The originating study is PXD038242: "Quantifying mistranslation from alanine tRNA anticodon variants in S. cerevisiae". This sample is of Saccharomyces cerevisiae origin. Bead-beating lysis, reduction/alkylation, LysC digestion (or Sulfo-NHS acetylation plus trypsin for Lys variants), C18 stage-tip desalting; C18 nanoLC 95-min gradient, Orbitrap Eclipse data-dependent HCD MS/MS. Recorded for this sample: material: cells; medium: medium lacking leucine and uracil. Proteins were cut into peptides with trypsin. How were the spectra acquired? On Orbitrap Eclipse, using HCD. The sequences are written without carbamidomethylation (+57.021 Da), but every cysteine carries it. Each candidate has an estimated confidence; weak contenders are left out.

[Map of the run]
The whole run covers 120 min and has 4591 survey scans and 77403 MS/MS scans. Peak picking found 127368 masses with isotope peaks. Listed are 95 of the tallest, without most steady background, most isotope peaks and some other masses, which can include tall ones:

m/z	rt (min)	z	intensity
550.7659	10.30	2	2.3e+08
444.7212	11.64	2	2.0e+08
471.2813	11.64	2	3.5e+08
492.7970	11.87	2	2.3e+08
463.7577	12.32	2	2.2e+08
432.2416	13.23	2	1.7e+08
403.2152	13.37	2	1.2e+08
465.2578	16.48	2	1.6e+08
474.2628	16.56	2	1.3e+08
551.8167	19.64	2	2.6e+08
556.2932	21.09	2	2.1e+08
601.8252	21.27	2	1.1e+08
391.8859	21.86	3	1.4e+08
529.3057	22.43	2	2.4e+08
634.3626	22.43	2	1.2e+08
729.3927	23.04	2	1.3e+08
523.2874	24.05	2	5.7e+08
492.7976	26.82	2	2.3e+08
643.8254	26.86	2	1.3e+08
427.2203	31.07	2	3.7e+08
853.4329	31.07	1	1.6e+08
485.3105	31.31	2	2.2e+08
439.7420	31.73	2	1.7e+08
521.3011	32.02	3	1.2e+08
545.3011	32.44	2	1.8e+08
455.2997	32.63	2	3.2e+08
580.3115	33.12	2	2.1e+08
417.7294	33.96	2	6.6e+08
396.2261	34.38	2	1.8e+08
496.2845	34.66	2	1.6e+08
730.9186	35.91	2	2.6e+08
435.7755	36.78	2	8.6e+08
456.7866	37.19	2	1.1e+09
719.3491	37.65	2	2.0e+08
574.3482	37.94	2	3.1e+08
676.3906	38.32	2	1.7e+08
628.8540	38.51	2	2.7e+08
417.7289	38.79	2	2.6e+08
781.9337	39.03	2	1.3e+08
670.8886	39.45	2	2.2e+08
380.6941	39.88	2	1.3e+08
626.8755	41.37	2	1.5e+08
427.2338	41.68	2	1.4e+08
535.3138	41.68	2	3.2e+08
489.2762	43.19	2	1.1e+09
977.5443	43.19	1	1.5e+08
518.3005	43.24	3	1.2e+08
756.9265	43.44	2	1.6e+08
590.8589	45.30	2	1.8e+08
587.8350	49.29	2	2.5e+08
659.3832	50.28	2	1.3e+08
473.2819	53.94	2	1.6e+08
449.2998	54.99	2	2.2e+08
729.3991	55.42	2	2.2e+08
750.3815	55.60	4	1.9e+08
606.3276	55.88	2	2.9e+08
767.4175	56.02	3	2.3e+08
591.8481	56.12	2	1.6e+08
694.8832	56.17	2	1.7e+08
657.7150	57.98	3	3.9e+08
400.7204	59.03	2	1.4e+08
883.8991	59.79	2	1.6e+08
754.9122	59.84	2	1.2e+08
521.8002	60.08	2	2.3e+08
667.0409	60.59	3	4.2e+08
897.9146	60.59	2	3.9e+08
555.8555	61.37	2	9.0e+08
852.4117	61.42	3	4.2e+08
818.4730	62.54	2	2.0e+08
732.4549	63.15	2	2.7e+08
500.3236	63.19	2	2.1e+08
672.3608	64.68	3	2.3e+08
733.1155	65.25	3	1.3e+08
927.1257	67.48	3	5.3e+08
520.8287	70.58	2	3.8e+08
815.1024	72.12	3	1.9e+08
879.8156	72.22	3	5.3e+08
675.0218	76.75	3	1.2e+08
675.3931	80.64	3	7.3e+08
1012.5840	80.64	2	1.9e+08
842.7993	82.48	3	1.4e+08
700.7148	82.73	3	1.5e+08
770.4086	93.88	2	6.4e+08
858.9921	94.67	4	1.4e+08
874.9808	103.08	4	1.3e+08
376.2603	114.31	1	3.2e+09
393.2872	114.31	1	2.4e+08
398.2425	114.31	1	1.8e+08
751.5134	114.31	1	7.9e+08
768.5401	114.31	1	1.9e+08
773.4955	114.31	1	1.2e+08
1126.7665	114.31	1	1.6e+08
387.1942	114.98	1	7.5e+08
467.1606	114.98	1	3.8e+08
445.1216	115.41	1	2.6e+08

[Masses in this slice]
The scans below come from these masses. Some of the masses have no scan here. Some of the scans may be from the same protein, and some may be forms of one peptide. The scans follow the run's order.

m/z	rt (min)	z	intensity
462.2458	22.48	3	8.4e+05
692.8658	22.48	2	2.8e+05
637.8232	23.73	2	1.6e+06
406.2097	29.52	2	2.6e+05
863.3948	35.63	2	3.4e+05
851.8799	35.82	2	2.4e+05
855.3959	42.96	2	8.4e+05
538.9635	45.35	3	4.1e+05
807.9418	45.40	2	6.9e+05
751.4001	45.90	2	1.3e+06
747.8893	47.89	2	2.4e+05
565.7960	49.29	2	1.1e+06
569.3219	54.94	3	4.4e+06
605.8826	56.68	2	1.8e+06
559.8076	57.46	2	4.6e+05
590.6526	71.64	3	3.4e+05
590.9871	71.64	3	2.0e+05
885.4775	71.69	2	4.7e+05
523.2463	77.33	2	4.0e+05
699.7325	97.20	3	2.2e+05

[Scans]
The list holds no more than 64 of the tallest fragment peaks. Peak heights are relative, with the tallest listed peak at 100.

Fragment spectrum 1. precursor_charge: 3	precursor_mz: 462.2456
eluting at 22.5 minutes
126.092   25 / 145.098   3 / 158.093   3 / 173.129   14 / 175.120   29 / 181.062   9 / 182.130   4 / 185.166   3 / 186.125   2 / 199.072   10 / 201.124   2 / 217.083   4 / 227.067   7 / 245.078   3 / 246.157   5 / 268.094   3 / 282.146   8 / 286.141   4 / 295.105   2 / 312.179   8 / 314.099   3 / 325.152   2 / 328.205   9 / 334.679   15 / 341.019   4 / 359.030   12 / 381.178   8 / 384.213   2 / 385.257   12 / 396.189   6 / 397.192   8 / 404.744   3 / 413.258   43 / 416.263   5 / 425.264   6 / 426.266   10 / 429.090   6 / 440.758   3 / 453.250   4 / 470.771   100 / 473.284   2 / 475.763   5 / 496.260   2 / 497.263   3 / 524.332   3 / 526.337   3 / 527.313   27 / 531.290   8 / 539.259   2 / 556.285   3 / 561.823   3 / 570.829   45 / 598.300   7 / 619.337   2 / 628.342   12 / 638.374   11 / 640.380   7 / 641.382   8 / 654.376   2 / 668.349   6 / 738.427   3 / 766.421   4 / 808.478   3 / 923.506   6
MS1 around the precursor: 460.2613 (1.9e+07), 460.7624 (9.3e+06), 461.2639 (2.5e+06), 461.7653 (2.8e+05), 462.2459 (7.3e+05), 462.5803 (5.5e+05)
Labelled peaks: y1 +R = 175.120, y3 +PI = 385.257, y5++ +NR = 328.205, y6++ +K[Acetyl] = 413.258, y7++ +D = 470.771, y8++ +L = 527.313, y9++ +S = 570.829, y10++ +D = 628.342, b2 +ED = 245.078, y1-NH3 = 158.093, y4-NH3 = 524.332, y5-NH3 = 638.374, y6-NH3 = 808.478, y6-NH3++ = 404.744, y7-NH3 = 923.506, y9-H2O++ = 561.823, y10-H2O++ = 619.337, b2-H2O = 227.067, b3-H2O = 314.099, a2 = 217.083, internal-SL-CO = 173.129, internal-SL = 201.124, internal-DK[Acetyl] = 286.141, internal-DK[Acetyl]NR = 556.285, immonium K(ac)-NH3 = 126.092
Match: EDSLDK[Acetyl]NRPIR
Est. probability: 99%
From: Vacuolar transporter chaperone 3 complex subunit 3 (VTC3, Q02725)

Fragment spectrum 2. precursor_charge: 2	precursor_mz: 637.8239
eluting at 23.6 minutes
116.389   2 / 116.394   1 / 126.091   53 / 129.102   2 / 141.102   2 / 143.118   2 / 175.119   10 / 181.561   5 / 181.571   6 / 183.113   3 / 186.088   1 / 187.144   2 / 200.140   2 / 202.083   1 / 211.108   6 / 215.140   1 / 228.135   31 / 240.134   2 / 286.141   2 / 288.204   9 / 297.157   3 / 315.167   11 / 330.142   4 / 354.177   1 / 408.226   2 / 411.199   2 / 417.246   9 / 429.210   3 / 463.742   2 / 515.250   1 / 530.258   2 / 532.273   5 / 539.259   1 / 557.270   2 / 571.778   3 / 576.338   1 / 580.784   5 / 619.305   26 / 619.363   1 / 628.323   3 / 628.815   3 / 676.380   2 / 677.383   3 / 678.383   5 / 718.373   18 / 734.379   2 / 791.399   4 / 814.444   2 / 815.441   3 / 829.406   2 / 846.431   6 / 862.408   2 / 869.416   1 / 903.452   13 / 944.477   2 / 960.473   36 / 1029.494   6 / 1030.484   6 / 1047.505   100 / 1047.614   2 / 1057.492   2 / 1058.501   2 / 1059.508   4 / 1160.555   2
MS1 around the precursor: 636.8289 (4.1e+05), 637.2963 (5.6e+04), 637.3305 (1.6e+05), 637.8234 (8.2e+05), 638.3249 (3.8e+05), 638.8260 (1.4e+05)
Labelled peaks: y1 +R = 175.119, y2 +L = 288.204, y3 +E = 417.246, y4 +D = 532.273, y5 +S = 619.305, y6 +V = 718.373, y7 +Q = 846.431, y8 +G = 903.452, y9 +G = 960.473, y10 +S = 1047.505, b2 +GK[Acetyl] = 228.135, b3 +S = 315.167, b5 +GG = 429.210, b6 +Q = 557.270, y4-NH3 = 515.250, y7-NH3 = 829.406, y10-H2O = 1029.494, y10-NH3 = 1030.484, b2-NH3 = 211.108, b3-H2O = 297.157, b4-H2O = 354.177, b5-H2O = 411.199, b6-H2O = 539.259, a2 = 200.140, p-H2O++ = 628.815, internal-GQ = 186.088, internal-SGG = 202.083, internal-SGGQ = 330.142, immonium K(ac)-NH3 = 126.091, immonium K(ac) = 143.118
Match: GK[Acetyl]SGGQVSDELR
Est. probability: 99%
From: Nuclear cap-binding protein subunit 2 (CBC2, Q08920)

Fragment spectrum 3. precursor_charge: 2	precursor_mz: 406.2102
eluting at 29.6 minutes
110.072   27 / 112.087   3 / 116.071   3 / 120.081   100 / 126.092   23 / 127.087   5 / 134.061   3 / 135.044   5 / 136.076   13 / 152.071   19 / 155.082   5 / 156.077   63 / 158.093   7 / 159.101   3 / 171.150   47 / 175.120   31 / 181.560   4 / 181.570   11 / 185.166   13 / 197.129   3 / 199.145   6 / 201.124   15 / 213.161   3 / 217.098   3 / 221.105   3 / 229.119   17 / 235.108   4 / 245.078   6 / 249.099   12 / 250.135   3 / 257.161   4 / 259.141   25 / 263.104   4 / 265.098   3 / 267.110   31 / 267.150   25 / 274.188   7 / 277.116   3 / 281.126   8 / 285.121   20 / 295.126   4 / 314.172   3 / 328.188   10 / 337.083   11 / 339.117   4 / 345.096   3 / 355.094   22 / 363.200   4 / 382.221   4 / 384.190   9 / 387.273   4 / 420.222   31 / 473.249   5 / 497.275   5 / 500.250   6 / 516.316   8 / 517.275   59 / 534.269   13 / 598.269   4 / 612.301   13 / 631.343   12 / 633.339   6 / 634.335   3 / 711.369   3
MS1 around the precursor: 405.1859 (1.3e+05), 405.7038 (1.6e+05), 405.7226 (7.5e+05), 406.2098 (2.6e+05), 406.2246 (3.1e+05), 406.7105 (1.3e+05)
Labelled peaks: y1 +R = 175.120, y3 +TS = 363.200, y4 +G = 420.222, y5 +P = 517.275, y5++ = 259.141, y1-NH3 = 158.093, y5-NH3 = 500.250, y5-H2O++ = 250.135, a2 = 267.150, immonium R-NH3 = 112.087, immonium F = 120.081
Match: FFPGTSR
Est. probability: 55%
From: Biotin--protein ligase (BPL1, P48445), if the peptide is right

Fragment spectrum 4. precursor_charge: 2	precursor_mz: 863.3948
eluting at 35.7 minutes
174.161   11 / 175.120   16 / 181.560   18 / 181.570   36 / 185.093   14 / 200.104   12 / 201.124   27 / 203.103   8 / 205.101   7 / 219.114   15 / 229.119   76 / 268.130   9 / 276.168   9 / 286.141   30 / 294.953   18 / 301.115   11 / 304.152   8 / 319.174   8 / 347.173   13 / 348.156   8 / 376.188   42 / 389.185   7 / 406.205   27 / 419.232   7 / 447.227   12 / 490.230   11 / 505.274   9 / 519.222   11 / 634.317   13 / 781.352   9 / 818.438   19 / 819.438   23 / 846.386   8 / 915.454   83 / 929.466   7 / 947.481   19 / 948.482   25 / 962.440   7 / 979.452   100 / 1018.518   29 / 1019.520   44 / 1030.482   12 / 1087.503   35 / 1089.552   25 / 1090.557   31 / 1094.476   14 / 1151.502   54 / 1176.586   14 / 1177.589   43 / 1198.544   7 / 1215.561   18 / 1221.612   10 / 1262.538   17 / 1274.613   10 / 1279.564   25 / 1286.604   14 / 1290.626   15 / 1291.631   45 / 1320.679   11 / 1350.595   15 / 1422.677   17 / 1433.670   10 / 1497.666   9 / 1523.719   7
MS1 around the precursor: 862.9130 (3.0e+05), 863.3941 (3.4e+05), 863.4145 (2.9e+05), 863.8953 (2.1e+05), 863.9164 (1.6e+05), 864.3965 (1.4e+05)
Labelled peaks: y1 +R = 175.120, y3 +GS = 319.174, y4 +S = 406.205, y5 +V = 505.274, y6 +E = 634.317, y7 +M[Oxidation] = 781.352, y9 +PT = 979.452, y9++ = 490.230, y10 +D = 1094.476, y11 +G = 1151.502, y12 +Q = 1279.564, y13 +A = 1350.595, y14 +F = 1497.666, b2 +VE = 229.119, b3 +F = 376.188, b4 +A = 447.227, y9-CH4SO = 915.454, y10-CH4SO = 1030.482, y11-CH4SO = 1087.503, y12-CH4SO = 1215.561, y12-NH3 = 1262.538, y13-CH4SO = 1286.604, y14-CH4SO = 1433.670, a2 = 201.124, a4 = 419.232, internal-QGD = 301.115, internal-FAQ = 347.173, internal-EFA = 348.156
Match: VEFAQGDPTM[Oxidation]EVSGSR
Est. probability: 99%
From: Biotin--protein ligase (BPL1, P48445)

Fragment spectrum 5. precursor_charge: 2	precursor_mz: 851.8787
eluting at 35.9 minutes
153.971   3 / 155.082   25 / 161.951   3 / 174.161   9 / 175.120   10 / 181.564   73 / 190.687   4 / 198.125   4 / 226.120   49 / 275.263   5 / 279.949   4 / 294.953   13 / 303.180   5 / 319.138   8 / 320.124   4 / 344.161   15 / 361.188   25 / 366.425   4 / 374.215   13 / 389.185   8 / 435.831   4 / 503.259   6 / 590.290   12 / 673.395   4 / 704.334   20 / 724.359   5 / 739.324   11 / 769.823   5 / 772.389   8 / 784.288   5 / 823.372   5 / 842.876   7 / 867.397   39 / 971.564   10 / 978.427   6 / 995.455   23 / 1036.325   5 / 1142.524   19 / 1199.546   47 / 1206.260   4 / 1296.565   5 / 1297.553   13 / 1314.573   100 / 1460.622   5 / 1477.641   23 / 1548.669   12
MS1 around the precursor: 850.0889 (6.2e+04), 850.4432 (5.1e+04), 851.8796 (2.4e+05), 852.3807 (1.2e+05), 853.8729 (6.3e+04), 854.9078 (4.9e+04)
Labelled peaks: y1 +R = 175.120, y3 +GA = 303.180, y4 +A = 374.215, y5 +E = 503.259, y6 +S = 590.290, y7 +N = 704.334, y8 +Y = 867.397, y9 +Q = 995.455, y10 +F = 1142.524, y11 +G = 1199.546, y12 +N[Deamidated] = 1314.573, y13 +Y = 1477.641, y13++ = 739.324, y14 +A = 1548.669, y15++ +P = 823.372, b2 +GP = 155.082, b3 +A = 226.120, b4 +Y = 389.185, y9-NH3 = 978.427, y12-H2O = 1296.565, y12-NH3 = 1297.553, y13-NH3 = 1460.622, a3 = 198.125, a4 = 361.188, p-H2O++ = 842.876, internal-N[Deamidated]GF = 320.124
Match: GPAYN[Deamidated]GFQYNSEAGAR
Est. probability: 99%
From: Biotin--protein ligase (BPL1, P48445)

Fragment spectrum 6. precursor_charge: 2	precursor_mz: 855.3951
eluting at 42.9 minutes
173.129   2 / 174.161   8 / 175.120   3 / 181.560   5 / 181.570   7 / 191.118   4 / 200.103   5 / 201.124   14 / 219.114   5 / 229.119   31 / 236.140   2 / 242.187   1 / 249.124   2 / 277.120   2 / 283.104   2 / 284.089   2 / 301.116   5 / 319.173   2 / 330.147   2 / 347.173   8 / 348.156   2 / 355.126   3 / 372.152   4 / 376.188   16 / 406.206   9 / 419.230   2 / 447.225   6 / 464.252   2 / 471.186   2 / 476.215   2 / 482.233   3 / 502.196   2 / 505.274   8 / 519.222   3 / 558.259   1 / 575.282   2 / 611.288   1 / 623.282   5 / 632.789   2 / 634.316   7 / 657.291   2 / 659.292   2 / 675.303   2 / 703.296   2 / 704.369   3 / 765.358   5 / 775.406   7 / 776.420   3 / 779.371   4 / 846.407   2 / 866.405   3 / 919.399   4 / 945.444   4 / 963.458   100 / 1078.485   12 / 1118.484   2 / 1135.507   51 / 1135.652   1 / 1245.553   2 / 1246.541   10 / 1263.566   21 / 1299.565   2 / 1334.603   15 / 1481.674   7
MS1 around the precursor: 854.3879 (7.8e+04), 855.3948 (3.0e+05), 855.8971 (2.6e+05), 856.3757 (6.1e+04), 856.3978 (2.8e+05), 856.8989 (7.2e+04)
Against scan 4, this peptide measures about 16.00 Da lighter. Recurring here: scan 4's b2, b3, b4, y1, y3, y4, y5 and y6. Moved by the same mass, divided by the ion's charge: scan 4's y7 to 765.358, y9 to 963.458, y9++ to 482.233, y10 to 1078.485, y11 to 1135.507.
Labelled peaks: y1 +R = 175.120, y3 +GS = 319.173, y4 +S = 406.206, y5 +V = 505.274, y6 +E = 634.316, y7 +M = 765.358, y8 +T = 866.405, y9 +P = 963.458, y9++ = 482.233, y10 +D = 1078.485, y11 +G = 1135.507, y12 +Q = 1263.566, y13 +A = 1334.603, y14 +F = 1481.674, b2 +VE = 229.119, b3 +F = 376.188, b4 +A = 447.225, b5 +Q = 575.282, y11-NH3 = 1118.484, y12-H2O = 1245.553, y12-NH3 = 1246.541, y12-H2O++ = 623.282, y13-NH3++ = 659.292, b5-NH3 = 558.259, a2 = 201.124, a4 = 419.230, internal-FA-CO = 191.118, internal-AQ = 200.103, internal-FA = 219.114, internal-EF-CO = 249.124, internal-EF = 277.120, internal-QGD = 301.116, internal-PTM = 330.147, internal-FAQ = 347.173, internal-EFA = 348.156, internal-AQGD = 372.152, internal-EFAQ = 476.215
Match: VEFAQGDPTMEVSGSR
Est. probability: 99%
From: Biotin--protein ligase (BPL1, P48445)

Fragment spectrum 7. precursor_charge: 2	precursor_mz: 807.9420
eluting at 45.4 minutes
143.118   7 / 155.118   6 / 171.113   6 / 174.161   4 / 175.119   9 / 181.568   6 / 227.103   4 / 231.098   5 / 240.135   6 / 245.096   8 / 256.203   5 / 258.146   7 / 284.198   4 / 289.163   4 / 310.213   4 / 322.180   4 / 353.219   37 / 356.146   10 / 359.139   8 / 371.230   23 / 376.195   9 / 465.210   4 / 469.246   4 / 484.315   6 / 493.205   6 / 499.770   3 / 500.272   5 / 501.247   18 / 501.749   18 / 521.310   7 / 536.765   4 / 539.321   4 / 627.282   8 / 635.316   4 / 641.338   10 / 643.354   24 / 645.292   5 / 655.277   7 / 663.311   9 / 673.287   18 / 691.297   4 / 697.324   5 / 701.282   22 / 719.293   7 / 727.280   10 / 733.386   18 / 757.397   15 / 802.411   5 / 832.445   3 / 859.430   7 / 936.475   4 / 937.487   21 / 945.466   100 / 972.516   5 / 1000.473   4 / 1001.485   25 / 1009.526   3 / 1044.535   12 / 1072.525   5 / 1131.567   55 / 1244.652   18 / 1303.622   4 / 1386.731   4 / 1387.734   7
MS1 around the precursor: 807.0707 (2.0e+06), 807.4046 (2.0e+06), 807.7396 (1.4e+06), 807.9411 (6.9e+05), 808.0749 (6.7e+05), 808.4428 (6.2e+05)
Labelled peaks: y1 +R = 175.119, y6 = 733.386, y8 +PD = 945.466, y9 +V = 1044.535, y10 +S = 1131.567, y11 +I = 1244.652, b3 +LSK[Acetyl] = 371.230, b4 +I = 484.315, b3-H2O = 353.219, immonium K(ac) = 143.118
Match: LSK[Acetyl]ISVPDGK[Acetyl]TTER
Est. probability: 40%
From: Vacuolar transporter chaperone 3 complex subunit 3 (VTC3, Q02725), if the peptide is right

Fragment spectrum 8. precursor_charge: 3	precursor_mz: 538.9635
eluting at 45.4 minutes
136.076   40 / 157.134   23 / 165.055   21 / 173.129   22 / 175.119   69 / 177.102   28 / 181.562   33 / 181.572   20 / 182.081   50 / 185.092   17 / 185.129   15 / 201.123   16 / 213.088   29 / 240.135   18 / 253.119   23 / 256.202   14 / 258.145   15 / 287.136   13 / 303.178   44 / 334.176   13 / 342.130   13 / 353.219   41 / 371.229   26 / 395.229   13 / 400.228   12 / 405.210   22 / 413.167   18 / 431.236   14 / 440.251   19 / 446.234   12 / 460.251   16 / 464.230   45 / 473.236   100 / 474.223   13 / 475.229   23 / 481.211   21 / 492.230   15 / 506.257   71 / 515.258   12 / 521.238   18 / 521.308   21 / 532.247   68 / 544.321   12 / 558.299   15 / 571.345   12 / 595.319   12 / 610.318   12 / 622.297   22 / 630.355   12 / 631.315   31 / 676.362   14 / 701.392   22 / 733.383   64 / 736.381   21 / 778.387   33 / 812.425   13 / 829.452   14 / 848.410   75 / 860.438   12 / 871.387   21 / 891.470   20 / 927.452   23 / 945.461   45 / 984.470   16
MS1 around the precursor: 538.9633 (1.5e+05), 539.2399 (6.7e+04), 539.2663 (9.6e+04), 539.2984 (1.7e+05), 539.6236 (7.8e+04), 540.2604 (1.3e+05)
Labelled peaks: y1 +R = 175.119, y3 +TE = 405.210, y4 +T = 506.257, y5 +K[Acetyl] = 676.362, y6 +G = 733.383, y7 +D = 848.410, y8 +P = 945.461, y8++ = 473.236, b2 +LS = 201.123, b3 +K[Acetyl] = 371.229, b5 +IS = 571.345, y2-NH3 = 287.136, y8-H2O = 927.452, y8-H2O++ = 464.230, b3-H2O = 353.219, a2 = 173.129
Match: LSK[Acetyl]ISVPDGK[Acetyl]TTER
Est. probability: 90%
From: Vacuolar transporter chaperone 3 complex subunit 3 (VTC3, Q02725)

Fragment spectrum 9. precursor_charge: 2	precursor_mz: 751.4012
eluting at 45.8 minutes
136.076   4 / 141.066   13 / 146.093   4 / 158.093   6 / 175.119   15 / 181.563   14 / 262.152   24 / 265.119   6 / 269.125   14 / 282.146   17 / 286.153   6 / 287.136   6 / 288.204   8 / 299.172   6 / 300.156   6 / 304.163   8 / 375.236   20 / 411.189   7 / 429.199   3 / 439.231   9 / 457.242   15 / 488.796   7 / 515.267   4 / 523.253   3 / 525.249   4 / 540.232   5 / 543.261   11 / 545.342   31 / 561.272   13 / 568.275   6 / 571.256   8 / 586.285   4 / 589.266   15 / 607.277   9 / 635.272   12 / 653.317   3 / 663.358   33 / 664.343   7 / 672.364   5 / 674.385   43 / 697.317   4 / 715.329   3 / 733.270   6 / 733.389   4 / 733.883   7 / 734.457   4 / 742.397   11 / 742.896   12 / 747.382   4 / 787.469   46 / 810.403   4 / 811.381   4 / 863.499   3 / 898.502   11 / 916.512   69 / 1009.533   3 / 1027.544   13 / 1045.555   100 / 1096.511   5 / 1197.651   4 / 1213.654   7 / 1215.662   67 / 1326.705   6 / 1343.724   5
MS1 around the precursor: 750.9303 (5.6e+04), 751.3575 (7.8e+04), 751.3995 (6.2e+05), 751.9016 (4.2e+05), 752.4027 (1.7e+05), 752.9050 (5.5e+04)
Labelled peaks: y1 +R = 175.119, y2 +S = 262.152, y3 +L = 375.236, y4 +K[Acetyl] = 545.342, y5 +E = 674.385, y6 +L = 787.469, y7 +E = 916.512, y8 +E = 1045.555, y9 +K[Acetyl] = 1215.662, y10 +Q = 1343.724, y10++ = 672.364, b3 +GTQ = 287.136, b4 +K[Acetyl] = 457.242, b5 +E = 586.285, b6 +E = 715.329, b11++ = 664.343, y1-NH3 = 158.093, y7-H2O = 898.502, y8-H2O = 1027.544, y9-H2O = 1197.651, y10-NH3 = 1326.705, y10-H2O++ = 663.358, b2-H2O = 141.066, b3-H2O = 269.125, b4-H2O = 439.231, b5-H2O = 568.275, b6-H2O = 697.317, b7-H2O = 810.403, b7-NH3 = 811.381, p-H2O++ = 742.397, internal-K[Acetyl]E-H2O = 282.146, internal-QK[Acetyl] = 299.172, internal-K[Acetyl]E = 300.156, internal-K[Acetyl]EE-H2O = 411.189, internal-K[Acetyl]EE = 429.199, p-H2O++ iso1 = 742.896
Match: GTQK[Acetyl]EELEK[Acetyl]LSR
Est. probability: 90%
From: Vacuolar transporter chaperone 3 complex subunit 3 (VTC3, Q02725)

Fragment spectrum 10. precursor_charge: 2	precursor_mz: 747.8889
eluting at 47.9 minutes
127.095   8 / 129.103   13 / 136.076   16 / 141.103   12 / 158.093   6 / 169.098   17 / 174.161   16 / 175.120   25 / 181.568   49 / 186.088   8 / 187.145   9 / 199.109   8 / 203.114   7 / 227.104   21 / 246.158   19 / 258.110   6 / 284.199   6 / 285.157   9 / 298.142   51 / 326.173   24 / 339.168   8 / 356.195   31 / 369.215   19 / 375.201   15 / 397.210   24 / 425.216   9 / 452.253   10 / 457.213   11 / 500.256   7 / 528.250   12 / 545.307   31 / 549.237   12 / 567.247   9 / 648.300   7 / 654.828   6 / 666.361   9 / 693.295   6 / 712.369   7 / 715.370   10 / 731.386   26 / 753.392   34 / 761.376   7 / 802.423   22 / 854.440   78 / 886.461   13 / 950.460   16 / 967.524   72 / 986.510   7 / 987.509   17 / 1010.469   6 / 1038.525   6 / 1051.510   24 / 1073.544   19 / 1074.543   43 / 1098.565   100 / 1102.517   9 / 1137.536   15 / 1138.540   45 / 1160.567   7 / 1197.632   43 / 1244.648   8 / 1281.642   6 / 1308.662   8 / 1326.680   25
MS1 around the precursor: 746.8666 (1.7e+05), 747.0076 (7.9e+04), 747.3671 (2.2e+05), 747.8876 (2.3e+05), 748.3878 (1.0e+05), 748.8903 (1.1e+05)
Labelled peaks: y1 +R = 175.120, y3 +YS = 425.216, y5 +AK[Acetyl] = 666.361, y6 +S = 753.392, y7 +T = 854.440, y8 +L = 967.524, y9 +M = 1098.565, y10 +V = 1197.632, y11 +E = 1326.680, y12++ +P = 712.369, b2 +AP = 169.098, b3 +E = 298.142, b4 +V = 397.210, b5 +M = 528.250, y1-NH3 = 158.093, y11-H2O = 1308.662, a2 = 141.103, a4 = 369.215, a5 = 500.256, internal-PE-CO = 199.109, internal-PE = 227.104, internal-PEV = 326.173, internal-PEVM = 457.213, immonium Y = 136.076
Match: APEVMLTSAK[Acetyl]YSR
Est. probability: 99%
From: Mitogen-activated protein kinase FUS3 (FUS3, P16892)

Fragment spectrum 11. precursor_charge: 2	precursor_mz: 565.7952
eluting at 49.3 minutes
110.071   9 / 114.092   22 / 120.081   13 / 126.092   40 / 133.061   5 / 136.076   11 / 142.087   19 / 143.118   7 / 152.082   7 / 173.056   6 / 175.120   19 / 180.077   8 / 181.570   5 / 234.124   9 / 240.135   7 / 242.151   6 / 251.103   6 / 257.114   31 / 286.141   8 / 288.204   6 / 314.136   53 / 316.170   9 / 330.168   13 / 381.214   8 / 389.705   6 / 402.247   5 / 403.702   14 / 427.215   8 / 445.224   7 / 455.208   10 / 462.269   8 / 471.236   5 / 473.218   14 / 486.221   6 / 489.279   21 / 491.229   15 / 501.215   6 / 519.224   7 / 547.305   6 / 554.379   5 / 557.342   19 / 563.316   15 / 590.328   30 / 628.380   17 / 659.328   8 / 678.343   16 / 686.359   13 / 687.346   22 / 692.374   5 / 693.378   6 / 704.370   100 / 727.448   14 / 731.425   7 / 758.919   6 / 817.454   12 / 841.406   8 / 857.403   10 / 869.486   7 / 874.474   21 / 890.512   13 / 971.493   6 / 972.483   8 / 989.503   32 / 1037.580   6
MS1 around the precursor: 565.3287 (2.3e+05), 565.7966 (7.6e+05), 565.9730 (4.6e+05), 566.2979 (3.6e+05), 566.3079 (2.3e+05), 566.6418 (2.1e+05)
Labelled peaks: y1 +R = 175.120, y2 +I = 288.204, y3 +N = 402.247, y4 +S = 489.279, y5 +T = 590.328, y6 +N = 704.370, y7 +L = 817.454, y8 +G = 874.474, y9 +D = 989.503, b1 +[Acetyl]-V = 142.087, b2 +D = 257.114, b3 +G = 314.136, b4 +L = 427.215, y6-H2O = 686.359, y6-NH3 = 687.346, y9-H2O = 971.493, y9-NH3 = 972.483, a1 = 114.092, a3 = 286.141, internal-DG = 173.056
Match: [Acetyl]-VDGLNTSNIR
Est. probability: 99%
From: Dihydrosphingosine 1-phosphate phosphatase LCB3 (LCB3, P47013)

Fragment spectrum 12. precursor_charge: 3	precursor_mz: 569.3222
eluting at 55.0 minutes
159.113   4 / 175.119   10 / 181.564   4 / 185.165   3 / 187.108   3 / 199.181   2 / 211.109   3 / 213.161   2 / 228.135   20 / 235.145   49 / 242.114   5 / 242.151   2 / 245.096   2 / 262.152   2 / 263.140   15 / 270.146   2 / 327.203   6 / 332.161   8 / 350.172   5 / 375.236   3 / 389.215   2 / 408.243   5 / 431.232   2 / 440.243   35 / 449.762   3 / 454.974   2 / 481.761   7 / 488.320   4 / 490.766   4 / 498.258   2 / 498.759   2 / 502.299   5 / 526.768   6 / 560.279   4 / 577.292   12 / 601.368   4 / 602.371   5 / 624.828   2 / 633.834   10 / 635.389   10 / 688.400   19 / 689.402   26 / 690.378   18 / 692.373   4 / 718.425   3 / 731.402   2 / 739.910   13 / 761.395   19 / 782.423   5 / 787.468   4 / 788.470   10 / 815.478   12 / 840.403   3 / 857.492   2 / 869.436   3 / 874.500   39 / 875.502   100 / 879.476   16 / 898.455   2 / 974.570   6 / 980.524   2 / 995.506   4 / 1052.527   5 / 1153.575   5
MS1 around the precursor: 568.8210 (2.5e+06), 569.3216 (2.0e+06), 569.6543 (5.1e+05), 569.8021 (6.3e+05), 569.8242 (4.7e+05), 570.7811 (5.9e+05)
Labelled peaks: y1 +R = 175.119, y6 = 761.395, y7 +H = 898.455, y8 +P = 995.506, y8++ = 498.258, y9 +G = 1052.527, y9++ = 526.768, y10 +T = 1153.575, y10++ = 577.292, y11++ +L = 633.834, y12++ +L = 690.378, y13++ +V = 739.910, b2 +GK[Acetyl] = 228.135, b3 +V = 327.203, y11-H2O++ = 624.828, y13-NH3++ = 731.402, b2-NH3 = 211.109, y8++ iso1 = 498.759
Match: GK[Acetyl]VLLTGPHPEFNVR
Est. probability: 99%
From: Biotin--protein ligase (BPL1, P48445)

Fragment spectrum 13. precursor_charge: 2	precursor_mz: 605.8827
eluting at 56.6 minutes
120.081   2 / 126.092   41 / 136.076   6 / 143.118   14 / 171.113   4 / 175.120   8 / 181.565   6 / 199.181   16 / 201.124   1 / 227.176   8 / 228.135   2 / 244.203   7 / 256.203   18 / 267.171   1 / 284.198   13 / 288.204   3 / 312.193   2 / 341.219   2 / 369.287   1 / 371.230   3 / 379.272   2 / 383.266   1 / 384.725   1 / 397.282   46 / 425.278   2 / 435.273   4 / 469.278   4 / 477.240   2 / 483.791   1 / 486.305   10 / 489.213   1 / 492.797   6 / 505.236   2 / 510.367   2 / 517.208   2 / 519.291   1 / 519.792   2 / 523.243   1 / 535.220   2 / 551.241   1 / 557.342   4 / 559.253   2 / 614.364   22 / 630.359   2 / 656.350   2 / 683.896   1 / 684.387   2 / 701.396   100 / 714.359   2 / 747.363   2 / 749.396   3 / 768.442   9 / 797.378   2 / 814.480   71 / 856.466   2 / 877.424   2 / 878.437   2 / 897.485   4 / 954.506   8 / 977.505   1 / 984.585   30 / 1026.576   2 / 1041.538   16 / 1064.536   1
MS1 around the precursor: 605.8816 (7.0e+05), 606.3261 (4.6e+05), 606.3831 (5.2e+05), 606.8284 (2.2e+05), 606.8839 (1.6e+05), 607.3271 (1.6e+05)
Labelled peaks: y1 +R = 175.120, y2 +L = 288.204, y4 +PT = 486.305, y5 +A = 557.342, y6 +G = 614.364, y7 +S = 701.396, y8 +I = 814.480, y9 +K[Acetyl] = 984.585, y9++ = 492.797, b2 +LL = 227.176, b3 +K[Acetyl] = 397.282, b4 +I = 510.367, y4-NH3 = 469.278, y9-H2O++ = 483.791, b3-H2O = 379.272, a2 = 199.181, a3 = 369.287, internal-IS = 201.124, internal-LK[Acetyl]-CO = 256.203, internal-LK[Acetyl] = 284.198, internal-PTL = 312.193, internal-K[Acetyl]IS = 371.230, immonium K(ac)-NH3 = 126.092, immonium K(ac) = 143.118
Match: LLK[Acetyl]ISGAPTLR
Est. probability: 99%
From: Vacuolar transporter chaperone 3 complex subunit 3 (VTC3, Q02725)

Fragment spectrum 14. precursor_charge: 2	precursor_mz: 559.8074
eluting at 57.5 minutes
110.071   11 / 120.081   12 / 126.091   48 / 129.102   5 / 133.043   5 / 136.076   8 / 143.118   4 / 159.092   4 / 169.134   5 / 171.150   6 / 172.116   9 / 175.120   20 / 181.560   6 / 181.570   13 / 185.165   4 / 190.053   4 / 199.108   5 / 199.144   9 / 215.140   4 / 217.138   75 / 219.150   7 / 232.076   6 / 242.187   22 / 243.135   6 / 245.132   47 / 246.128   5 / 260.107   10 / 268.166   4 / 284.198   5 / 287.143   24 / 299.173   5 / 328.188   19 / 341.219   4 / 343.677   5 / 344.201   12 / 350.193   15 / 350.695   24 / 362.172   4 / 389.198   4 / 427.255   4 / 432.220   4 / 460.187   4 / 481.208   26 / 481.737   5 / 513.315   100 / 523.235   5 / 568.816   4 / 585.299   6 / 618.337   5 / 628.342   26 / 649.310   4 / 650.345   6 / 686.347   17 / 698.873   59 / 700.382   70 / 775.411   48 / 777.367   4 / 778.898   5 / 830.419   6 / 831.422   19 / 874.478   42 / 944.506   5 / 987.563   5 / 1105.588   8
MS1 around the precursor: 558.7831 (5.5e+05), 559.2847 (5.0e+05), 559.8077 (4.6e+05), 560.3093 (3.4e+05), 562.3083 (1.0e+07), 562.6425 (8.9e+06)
Labelled peaks: y1 +R = 175.120, y4 +PAK[Acetyl] = 513.315, y5 +D = 628.342, y6 +F = 775.411, y7 +V = 874.478, y8 +L = 987.563, b2 +ML = 245.132, b3 +V = 344.201, a2 = 217.138, internal-VFD = 362.172, immonium F = 120.081, immonium K(ac)-NH3 = 126.091, immonium K(ac) = 143.118
Match: MLVFDPAK[Acetyl]R
Est. probability: 99%
From: Mitogen-activated protein kinase FUS3 (FUS3, P16892)

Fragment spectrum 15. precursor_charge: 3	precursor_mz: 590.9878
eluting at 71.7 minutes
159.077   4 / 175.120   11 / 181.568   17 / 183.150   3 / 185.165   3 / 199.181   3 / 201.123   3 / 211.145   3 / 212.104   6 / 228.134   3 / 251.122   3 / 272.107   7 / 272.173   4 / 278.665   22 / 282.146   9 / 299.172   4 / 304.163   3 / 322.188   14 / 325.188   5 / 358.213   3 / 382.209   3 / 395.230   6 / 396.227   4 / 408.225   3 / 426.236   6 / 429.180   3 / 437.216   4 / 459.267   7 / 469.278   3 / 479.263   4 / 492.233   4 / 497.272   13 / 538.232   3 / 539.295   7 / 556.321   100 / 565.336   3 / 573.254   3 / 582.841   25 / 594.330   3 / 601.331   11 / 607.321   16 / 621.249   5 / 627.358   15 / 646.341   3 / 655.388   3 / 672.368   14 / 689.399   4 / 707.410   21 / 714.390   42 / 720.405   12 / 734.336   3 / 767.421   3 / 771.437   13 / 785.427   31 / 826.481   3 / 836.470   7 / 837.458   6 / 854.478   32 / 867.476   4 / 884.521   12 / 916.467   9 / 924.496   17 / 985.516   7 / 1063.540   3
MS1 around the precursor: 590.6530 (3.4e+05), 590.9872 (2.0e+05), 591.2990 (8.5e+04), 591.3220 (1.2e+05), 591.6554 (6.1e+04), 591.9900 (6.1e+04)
Labelled peaks: y1 +R = 175.120, y3 +NK[Acetyl] = 459.267, y4 +P = 556.321, y4++ = 278.665, y5 +A = 627.358, y6 +S = 714.390, y7 +A = 785.427, y8 +M = 916.467, y9 +F = 1063.540, b4 = 396.227, b5 +T = 497.272, b6 +P = 594.330, b7 +L = 707.410, b8 +F = 854.478, b9 +M = 985.516, y4-NH3 = 539.295, y7-H2O = 767.421, b5-H2O = 479.263, b7-H2O = 689.399, b8-H2O = 836.470, b8-NH3 = 837.458, a5 = 469.278, a8 = 826.481, internal-AS = 159.077, internal-PL-CO = 183.150, internal-PL = 211.145, internal-PN = 212.104, internal-NL = 228.134, internal-PNL = 325.188, internal-PLF = 358.213, internal-PNK[Acetyl] = 382.209, internal-PNLT = 426.236
Match: APNLTPLFMASAPNK[Acetyl]R via the M+1 peak
Est. probability: 99%
From: Biotin--protein ligase (BPL1, P48445)

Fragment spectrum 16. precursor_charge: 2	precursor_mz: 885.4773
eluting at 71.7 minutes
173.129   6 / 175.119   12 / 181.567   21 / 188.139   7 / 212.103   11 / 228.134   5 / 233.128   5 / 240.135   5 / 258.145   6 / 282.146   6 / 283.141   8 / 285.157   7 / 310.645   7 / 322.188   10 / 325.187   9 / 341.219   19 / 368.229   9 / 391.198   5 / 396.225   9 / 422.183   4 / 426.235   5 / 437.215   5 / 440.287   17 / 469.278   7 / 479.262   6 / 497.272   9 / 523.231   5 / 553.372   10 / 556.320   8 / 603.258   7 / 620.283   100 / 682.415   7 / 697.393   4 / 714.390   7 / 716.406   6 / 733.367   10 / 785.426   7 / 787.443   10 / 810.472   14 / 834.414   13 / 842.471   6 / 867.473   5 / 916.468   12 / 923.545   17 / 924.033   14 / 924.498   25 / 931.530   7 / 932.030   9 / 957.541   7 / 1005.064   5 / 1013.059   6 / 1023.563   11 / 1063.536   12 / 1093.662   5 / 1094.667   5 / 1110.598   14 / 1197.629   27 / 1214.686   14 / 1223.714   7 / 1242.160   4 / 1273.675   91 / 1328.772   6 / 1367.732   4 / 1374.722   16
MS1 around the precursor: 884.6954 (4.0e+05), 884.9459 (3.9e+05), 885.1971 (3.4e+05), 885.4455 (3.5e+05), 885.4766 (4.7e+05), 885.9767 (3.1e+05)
Labelled peaks: y1 +R = 175.119, y4 +PNK[Acetyl] = 556.320, y6 +SA = 714.390, y7 +A = 785.426, y8 +M = 916.468, y9 +F = 1063.536, y11 +PL = 1273.675, y12 +T = 1374.722, b3 +APN = 283.141, b4 +L = 396.225, b5 +T = 497.272, b5-H2O = 479.262, a4 = 368.229, a5 = 469.278, internal-PNL = 325.187, internal-PNLT = 426.235
Match: APNLTPLFMASAPNK[Acetyl]R
Est. probability: 99%
From: Biotin--protein ligase (BPL1, P48445)

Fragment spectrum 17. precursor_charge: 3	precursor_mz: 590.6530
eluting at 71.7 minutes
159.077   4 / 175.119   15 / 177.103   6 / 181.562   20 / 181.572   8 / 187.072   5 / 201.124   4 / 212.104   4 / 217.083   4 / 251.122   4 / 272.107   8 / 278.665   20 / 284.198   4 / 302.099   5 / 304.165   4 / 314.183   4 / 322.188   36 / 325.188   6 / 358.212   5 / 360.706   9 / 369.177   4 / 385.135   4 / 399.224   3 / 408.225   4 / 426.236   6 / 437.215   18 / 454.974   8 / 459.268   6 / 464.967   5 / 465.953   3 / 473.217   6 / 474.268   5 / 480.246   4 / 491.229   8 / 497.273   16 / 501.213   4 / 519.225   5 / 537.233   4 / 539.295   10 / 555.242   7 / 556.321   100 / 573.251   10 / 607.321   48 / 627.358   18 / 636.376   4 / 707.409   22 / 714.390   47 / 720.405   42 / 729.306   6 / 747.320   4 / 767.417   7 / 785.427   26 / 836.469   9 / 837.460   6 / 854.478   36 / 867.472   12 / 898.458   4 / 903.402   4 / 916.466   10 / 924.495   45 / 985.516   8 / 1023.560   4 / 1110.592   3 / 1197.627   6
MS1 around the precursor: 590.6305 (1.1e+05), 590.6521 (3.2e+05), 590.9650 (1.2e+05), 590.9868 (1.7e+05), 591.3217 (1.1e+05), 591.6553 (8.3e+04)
Same neutral mass as scan 16, in a different charge state and at about the same time. Shared peaks include scan 16's b5, y1, y4, y6, y7 and y8.
Labelled peaks: y1 +R = 175.119, y3 +NK[Acetyl] = 459.268, y4 +P = 556.321, y4++ = 278.665, y5 +A = 627.358, y5++ = 314.183, y6 +S = 714.390, y7 +A = 785.427, y8 +M = 916.466, b5 = 497.273, b7 +PL = 707.409, b8 +F = 854.478, b9 +M = 985.516, y4-NH3 = 539.295, y7-H2O = 767.417, y8-H2O = 898.458, b5-NH3 = 480.246, b8-H2O = 836.469, internal-AS = 159.077, internal-PN = 212.104, internal-PNL = 325.188, internal-PLF = 358.212, internal-PNLT = 426.236, internal-PNLTPL = 636.376
Match: APNLTPLFMASAPNK[Acetyl]R
Est. probability: 99%
From: Biotin--protein ligase (BPL1, P48445)

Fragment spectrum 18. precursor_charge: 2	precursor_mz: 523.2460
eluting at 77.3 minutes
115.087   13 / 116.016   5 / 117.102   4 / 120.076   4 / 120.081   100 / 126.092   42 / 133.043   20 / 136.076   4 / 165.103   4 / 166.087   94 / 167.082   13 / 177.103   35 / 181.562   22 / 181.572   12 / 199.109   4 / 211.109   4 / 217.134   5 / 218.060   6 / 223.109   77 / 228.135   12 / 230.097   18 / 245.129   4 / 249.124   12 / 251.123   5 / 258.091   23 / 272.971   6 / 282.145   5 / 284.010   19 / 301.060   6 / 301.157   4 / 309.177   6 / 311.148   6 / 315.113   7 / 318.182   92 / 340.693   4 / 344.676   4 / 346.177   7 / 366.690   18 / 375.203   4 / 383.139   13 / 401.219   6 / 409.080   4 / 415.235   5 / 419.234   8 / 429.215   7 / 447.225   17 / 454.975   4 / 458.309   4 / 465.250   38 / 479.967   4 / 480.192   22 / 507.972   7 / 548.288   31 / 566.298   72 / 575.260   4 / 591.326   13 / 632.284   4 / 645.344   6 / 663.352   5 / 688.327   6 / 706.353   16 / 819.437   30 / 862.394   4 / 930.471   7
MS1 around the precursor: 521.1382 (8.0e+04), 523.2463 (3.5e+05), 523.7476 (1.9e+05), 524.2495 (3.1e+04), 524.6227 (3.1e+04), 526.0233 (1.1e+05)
Labelled peaks: y1 +F = 166.087, y2 +G = 223.109, y3 +C = 383.139, y4 +P = 480.192, b2 +FK[Acetyl] = 318.182, b3 +F = 465.250, b4 +T = 566.298, b5 +P = 663.352, b2-NH3 = 301.157, b4-H2O = 548.288, b5-H2O = 645.344, b7-H2O = 862.394, internal-TP = 199.109, internal-CG = 218.060, internal-PC-CO = 230.097, internal-FT = 249.124, internal-PC = 258.091, internal-PCG = 315.113, internal-FTP = 346.177, immonium F = 120.081, immonium K(ac)-NH3 = 126.092, immonium C(cam) = 133.043
Match: FK[Acetyl]FTPCGF
Est. probability: 90%
Other candidates: [Acetyl]-FKFTPCGF, probability 10%
The site of the modification is ambiguous.
From: Nuclear cap-binding protein subunit 2 (CBC2, Q08920)

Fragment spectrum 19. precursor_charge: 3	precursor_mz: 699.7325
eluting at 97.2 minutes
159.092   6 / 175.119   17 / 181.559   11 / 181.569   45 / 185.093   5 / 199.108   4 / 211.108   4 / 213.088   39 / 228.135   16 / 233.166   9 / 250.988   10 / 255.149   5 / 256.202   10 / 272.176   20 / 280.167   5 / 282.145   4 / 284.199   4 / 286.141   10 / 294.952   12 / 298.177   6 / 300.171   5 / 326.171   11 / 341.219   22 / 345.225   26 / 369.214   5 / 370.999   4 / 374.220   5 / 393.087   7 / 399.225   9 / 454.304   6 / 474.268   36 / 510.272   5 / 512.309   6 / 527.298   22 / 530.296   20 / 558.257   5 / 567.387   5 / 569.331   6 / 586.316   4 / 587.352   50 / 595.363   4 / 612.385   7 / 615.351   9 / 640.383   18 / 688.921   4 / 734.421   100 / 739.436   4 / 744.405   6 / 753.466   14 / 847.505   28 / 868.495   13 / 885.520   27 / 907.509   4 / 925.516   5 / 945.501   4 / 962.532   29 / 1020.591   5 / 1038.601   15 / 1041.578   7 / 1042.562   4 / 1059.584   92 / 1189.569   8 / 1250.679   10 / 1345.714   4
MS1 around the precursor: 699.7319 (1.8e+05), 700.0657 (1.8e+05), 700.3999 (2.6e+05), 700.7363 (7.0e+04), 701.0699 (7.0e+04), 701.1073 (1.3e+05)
Labelled peaks: y1 +R = 175.119, y2 +K[Acetyl] = 345.225, y3 +E = 474.268, y4 +L = 587.352, y5 +F = 734.421, y6 +I = 847.505, y7 +D = 962.532, y8 +P = 1059.584, y8++ = 530.296, y9++ +K[Acetyl] = 615.351, b2 +WI = 300.171, b4 +GK[Acetyl] = 527.298, b5 +L = 640.383, b6 +L = 753.466, b7 +D = 868.495, b8 +K[Acetyl] = 1038.601, b10 +PD = 1250.679, y7-NH3 = 945.501, y8-H2O = 1041.578, y8-NH3 = 1042.562, b4-NH3 = 510.272, b4-H2O++ = 255.149, b8-H2O = 1020.591, a2 = 272.176, a5 = 612.385, internal-PD-CO = 185.093, internal-PD = 213.088, internal-GK[Acetyl] = 228.135, internal-K[Acetyl]L-CO = 256.202, internal-K[Acetyl]L = 284.199, internal-DK[Acetyl] = 286.141, internal-PDI = 326.171, internal-IGK[Acetyl] = 341.219, internal-LDK[Acetyl] = 399.225, internal-IGK[Acetyl]L = 454.304, internal-K[Acetyl]LLD = 512.309, immonium W = 159.092
Match: WIGK[Acetyl]LLDK[Acetyl]PDIFLEK[Acetyl]R
Est. probability: 85%
From: Vacuolar transporter chaperone 3 complex subunit 3 (VTC3, Q02725)

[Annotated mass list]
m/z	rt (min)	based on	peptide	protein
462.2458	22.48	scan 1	EDSLDK[Acetyl]NRPIR	VTC3
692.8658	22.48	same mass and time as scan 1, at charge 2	EDSLDK[Acetyl]NRPIR	VTC3
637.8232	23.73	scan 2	GK[Acetyl]SGGQVSDELR	CBC2
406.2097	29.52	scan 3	FFPGTSR (uncertain)	BPL1, if the peptide is right
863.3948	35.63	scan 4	VEFAQGDPTM[Oxidation]EVSGSR	BPL1
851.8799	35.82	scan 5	GPAYN[Deamidated]GFQYNSEAGAR	BPL1
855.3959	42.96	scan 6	VEFAQGDPTMEVSGSR	BPL1
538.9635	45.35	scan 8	LSK[Acetyl]ISVPDGK[Acetyl]TTER	VTC3
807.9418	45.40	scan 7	LSK[Acetyl]ISVPDGK[Acetyl]TTER (only a guess)	VTC3, if the peptide is right
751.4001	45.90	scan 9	GTQK[Acetyl]EELEK[Acetyl]LSR	VTC3
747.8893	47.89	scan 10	APEVMLTSAK[Acetyl]YSR	FUS3
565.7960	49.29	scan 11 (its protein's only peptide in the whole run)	[Acetyl]-VDGLNTSNIR	LCB3 (rests on one peptide)
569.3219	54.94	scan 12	GK[Acetyl]VLLTGPHPEFNVR	BPL1
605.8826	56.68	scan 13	LLK[Acetyl]ISGAPTLR	VTC3
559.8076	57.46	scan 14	MLVFDPAK[Acetyl]R	FUS3
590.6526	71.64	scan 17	APNLTPLFMASAPNK[Acetyl]R	BPL1
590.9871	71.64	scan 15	APNLTPLFMASAPNK[Acetyl]R via the M+1 peak	BPL1
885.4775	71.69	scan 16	APNLTPLFMASAPNK[Acetyl]R	BPL1
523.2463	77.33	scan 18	FK[Acetyl]FTPCGF (site uncertain)	CBC2
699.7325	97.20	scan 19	WIGK[Acetyl]LLDK[Acetyl]PDIFLEK[Acetyl]R	VTC3

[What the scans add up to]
- Scans 1, 8, 9, 13 and 19: 5 peptides of Vacuolar transporter chaperone 3 complex subunit 3 (VTC3, Q02725). These scans cover residues 313-323, 326-341, 389-400, 448-458 and 588-601 of its 835 residues. Scan 7 may belong here too.
- Scans 2 and 18: 2 peptides of Nuclear cap-binding protein subunit 2 (CBC2, Q08920). These scans cover residues 82-89 and 134-145 of its 208 residues.
- Scans 4, 5, 6, 12, 15, 16 and 17: 4 peptides of Biotin--protein ligase (BPL1, P48445). These scans cover residues 99-114, 125-140, 207-221 and 270-285 of its 690 residues. Scan 3 may belong here too.
- Scans 10 and 14: 2 peptides of Mitogen-activated protein kinase FUS3 (FUS3, P16892). These scans cover residues 190-202 and 289-297 of its 353 residues.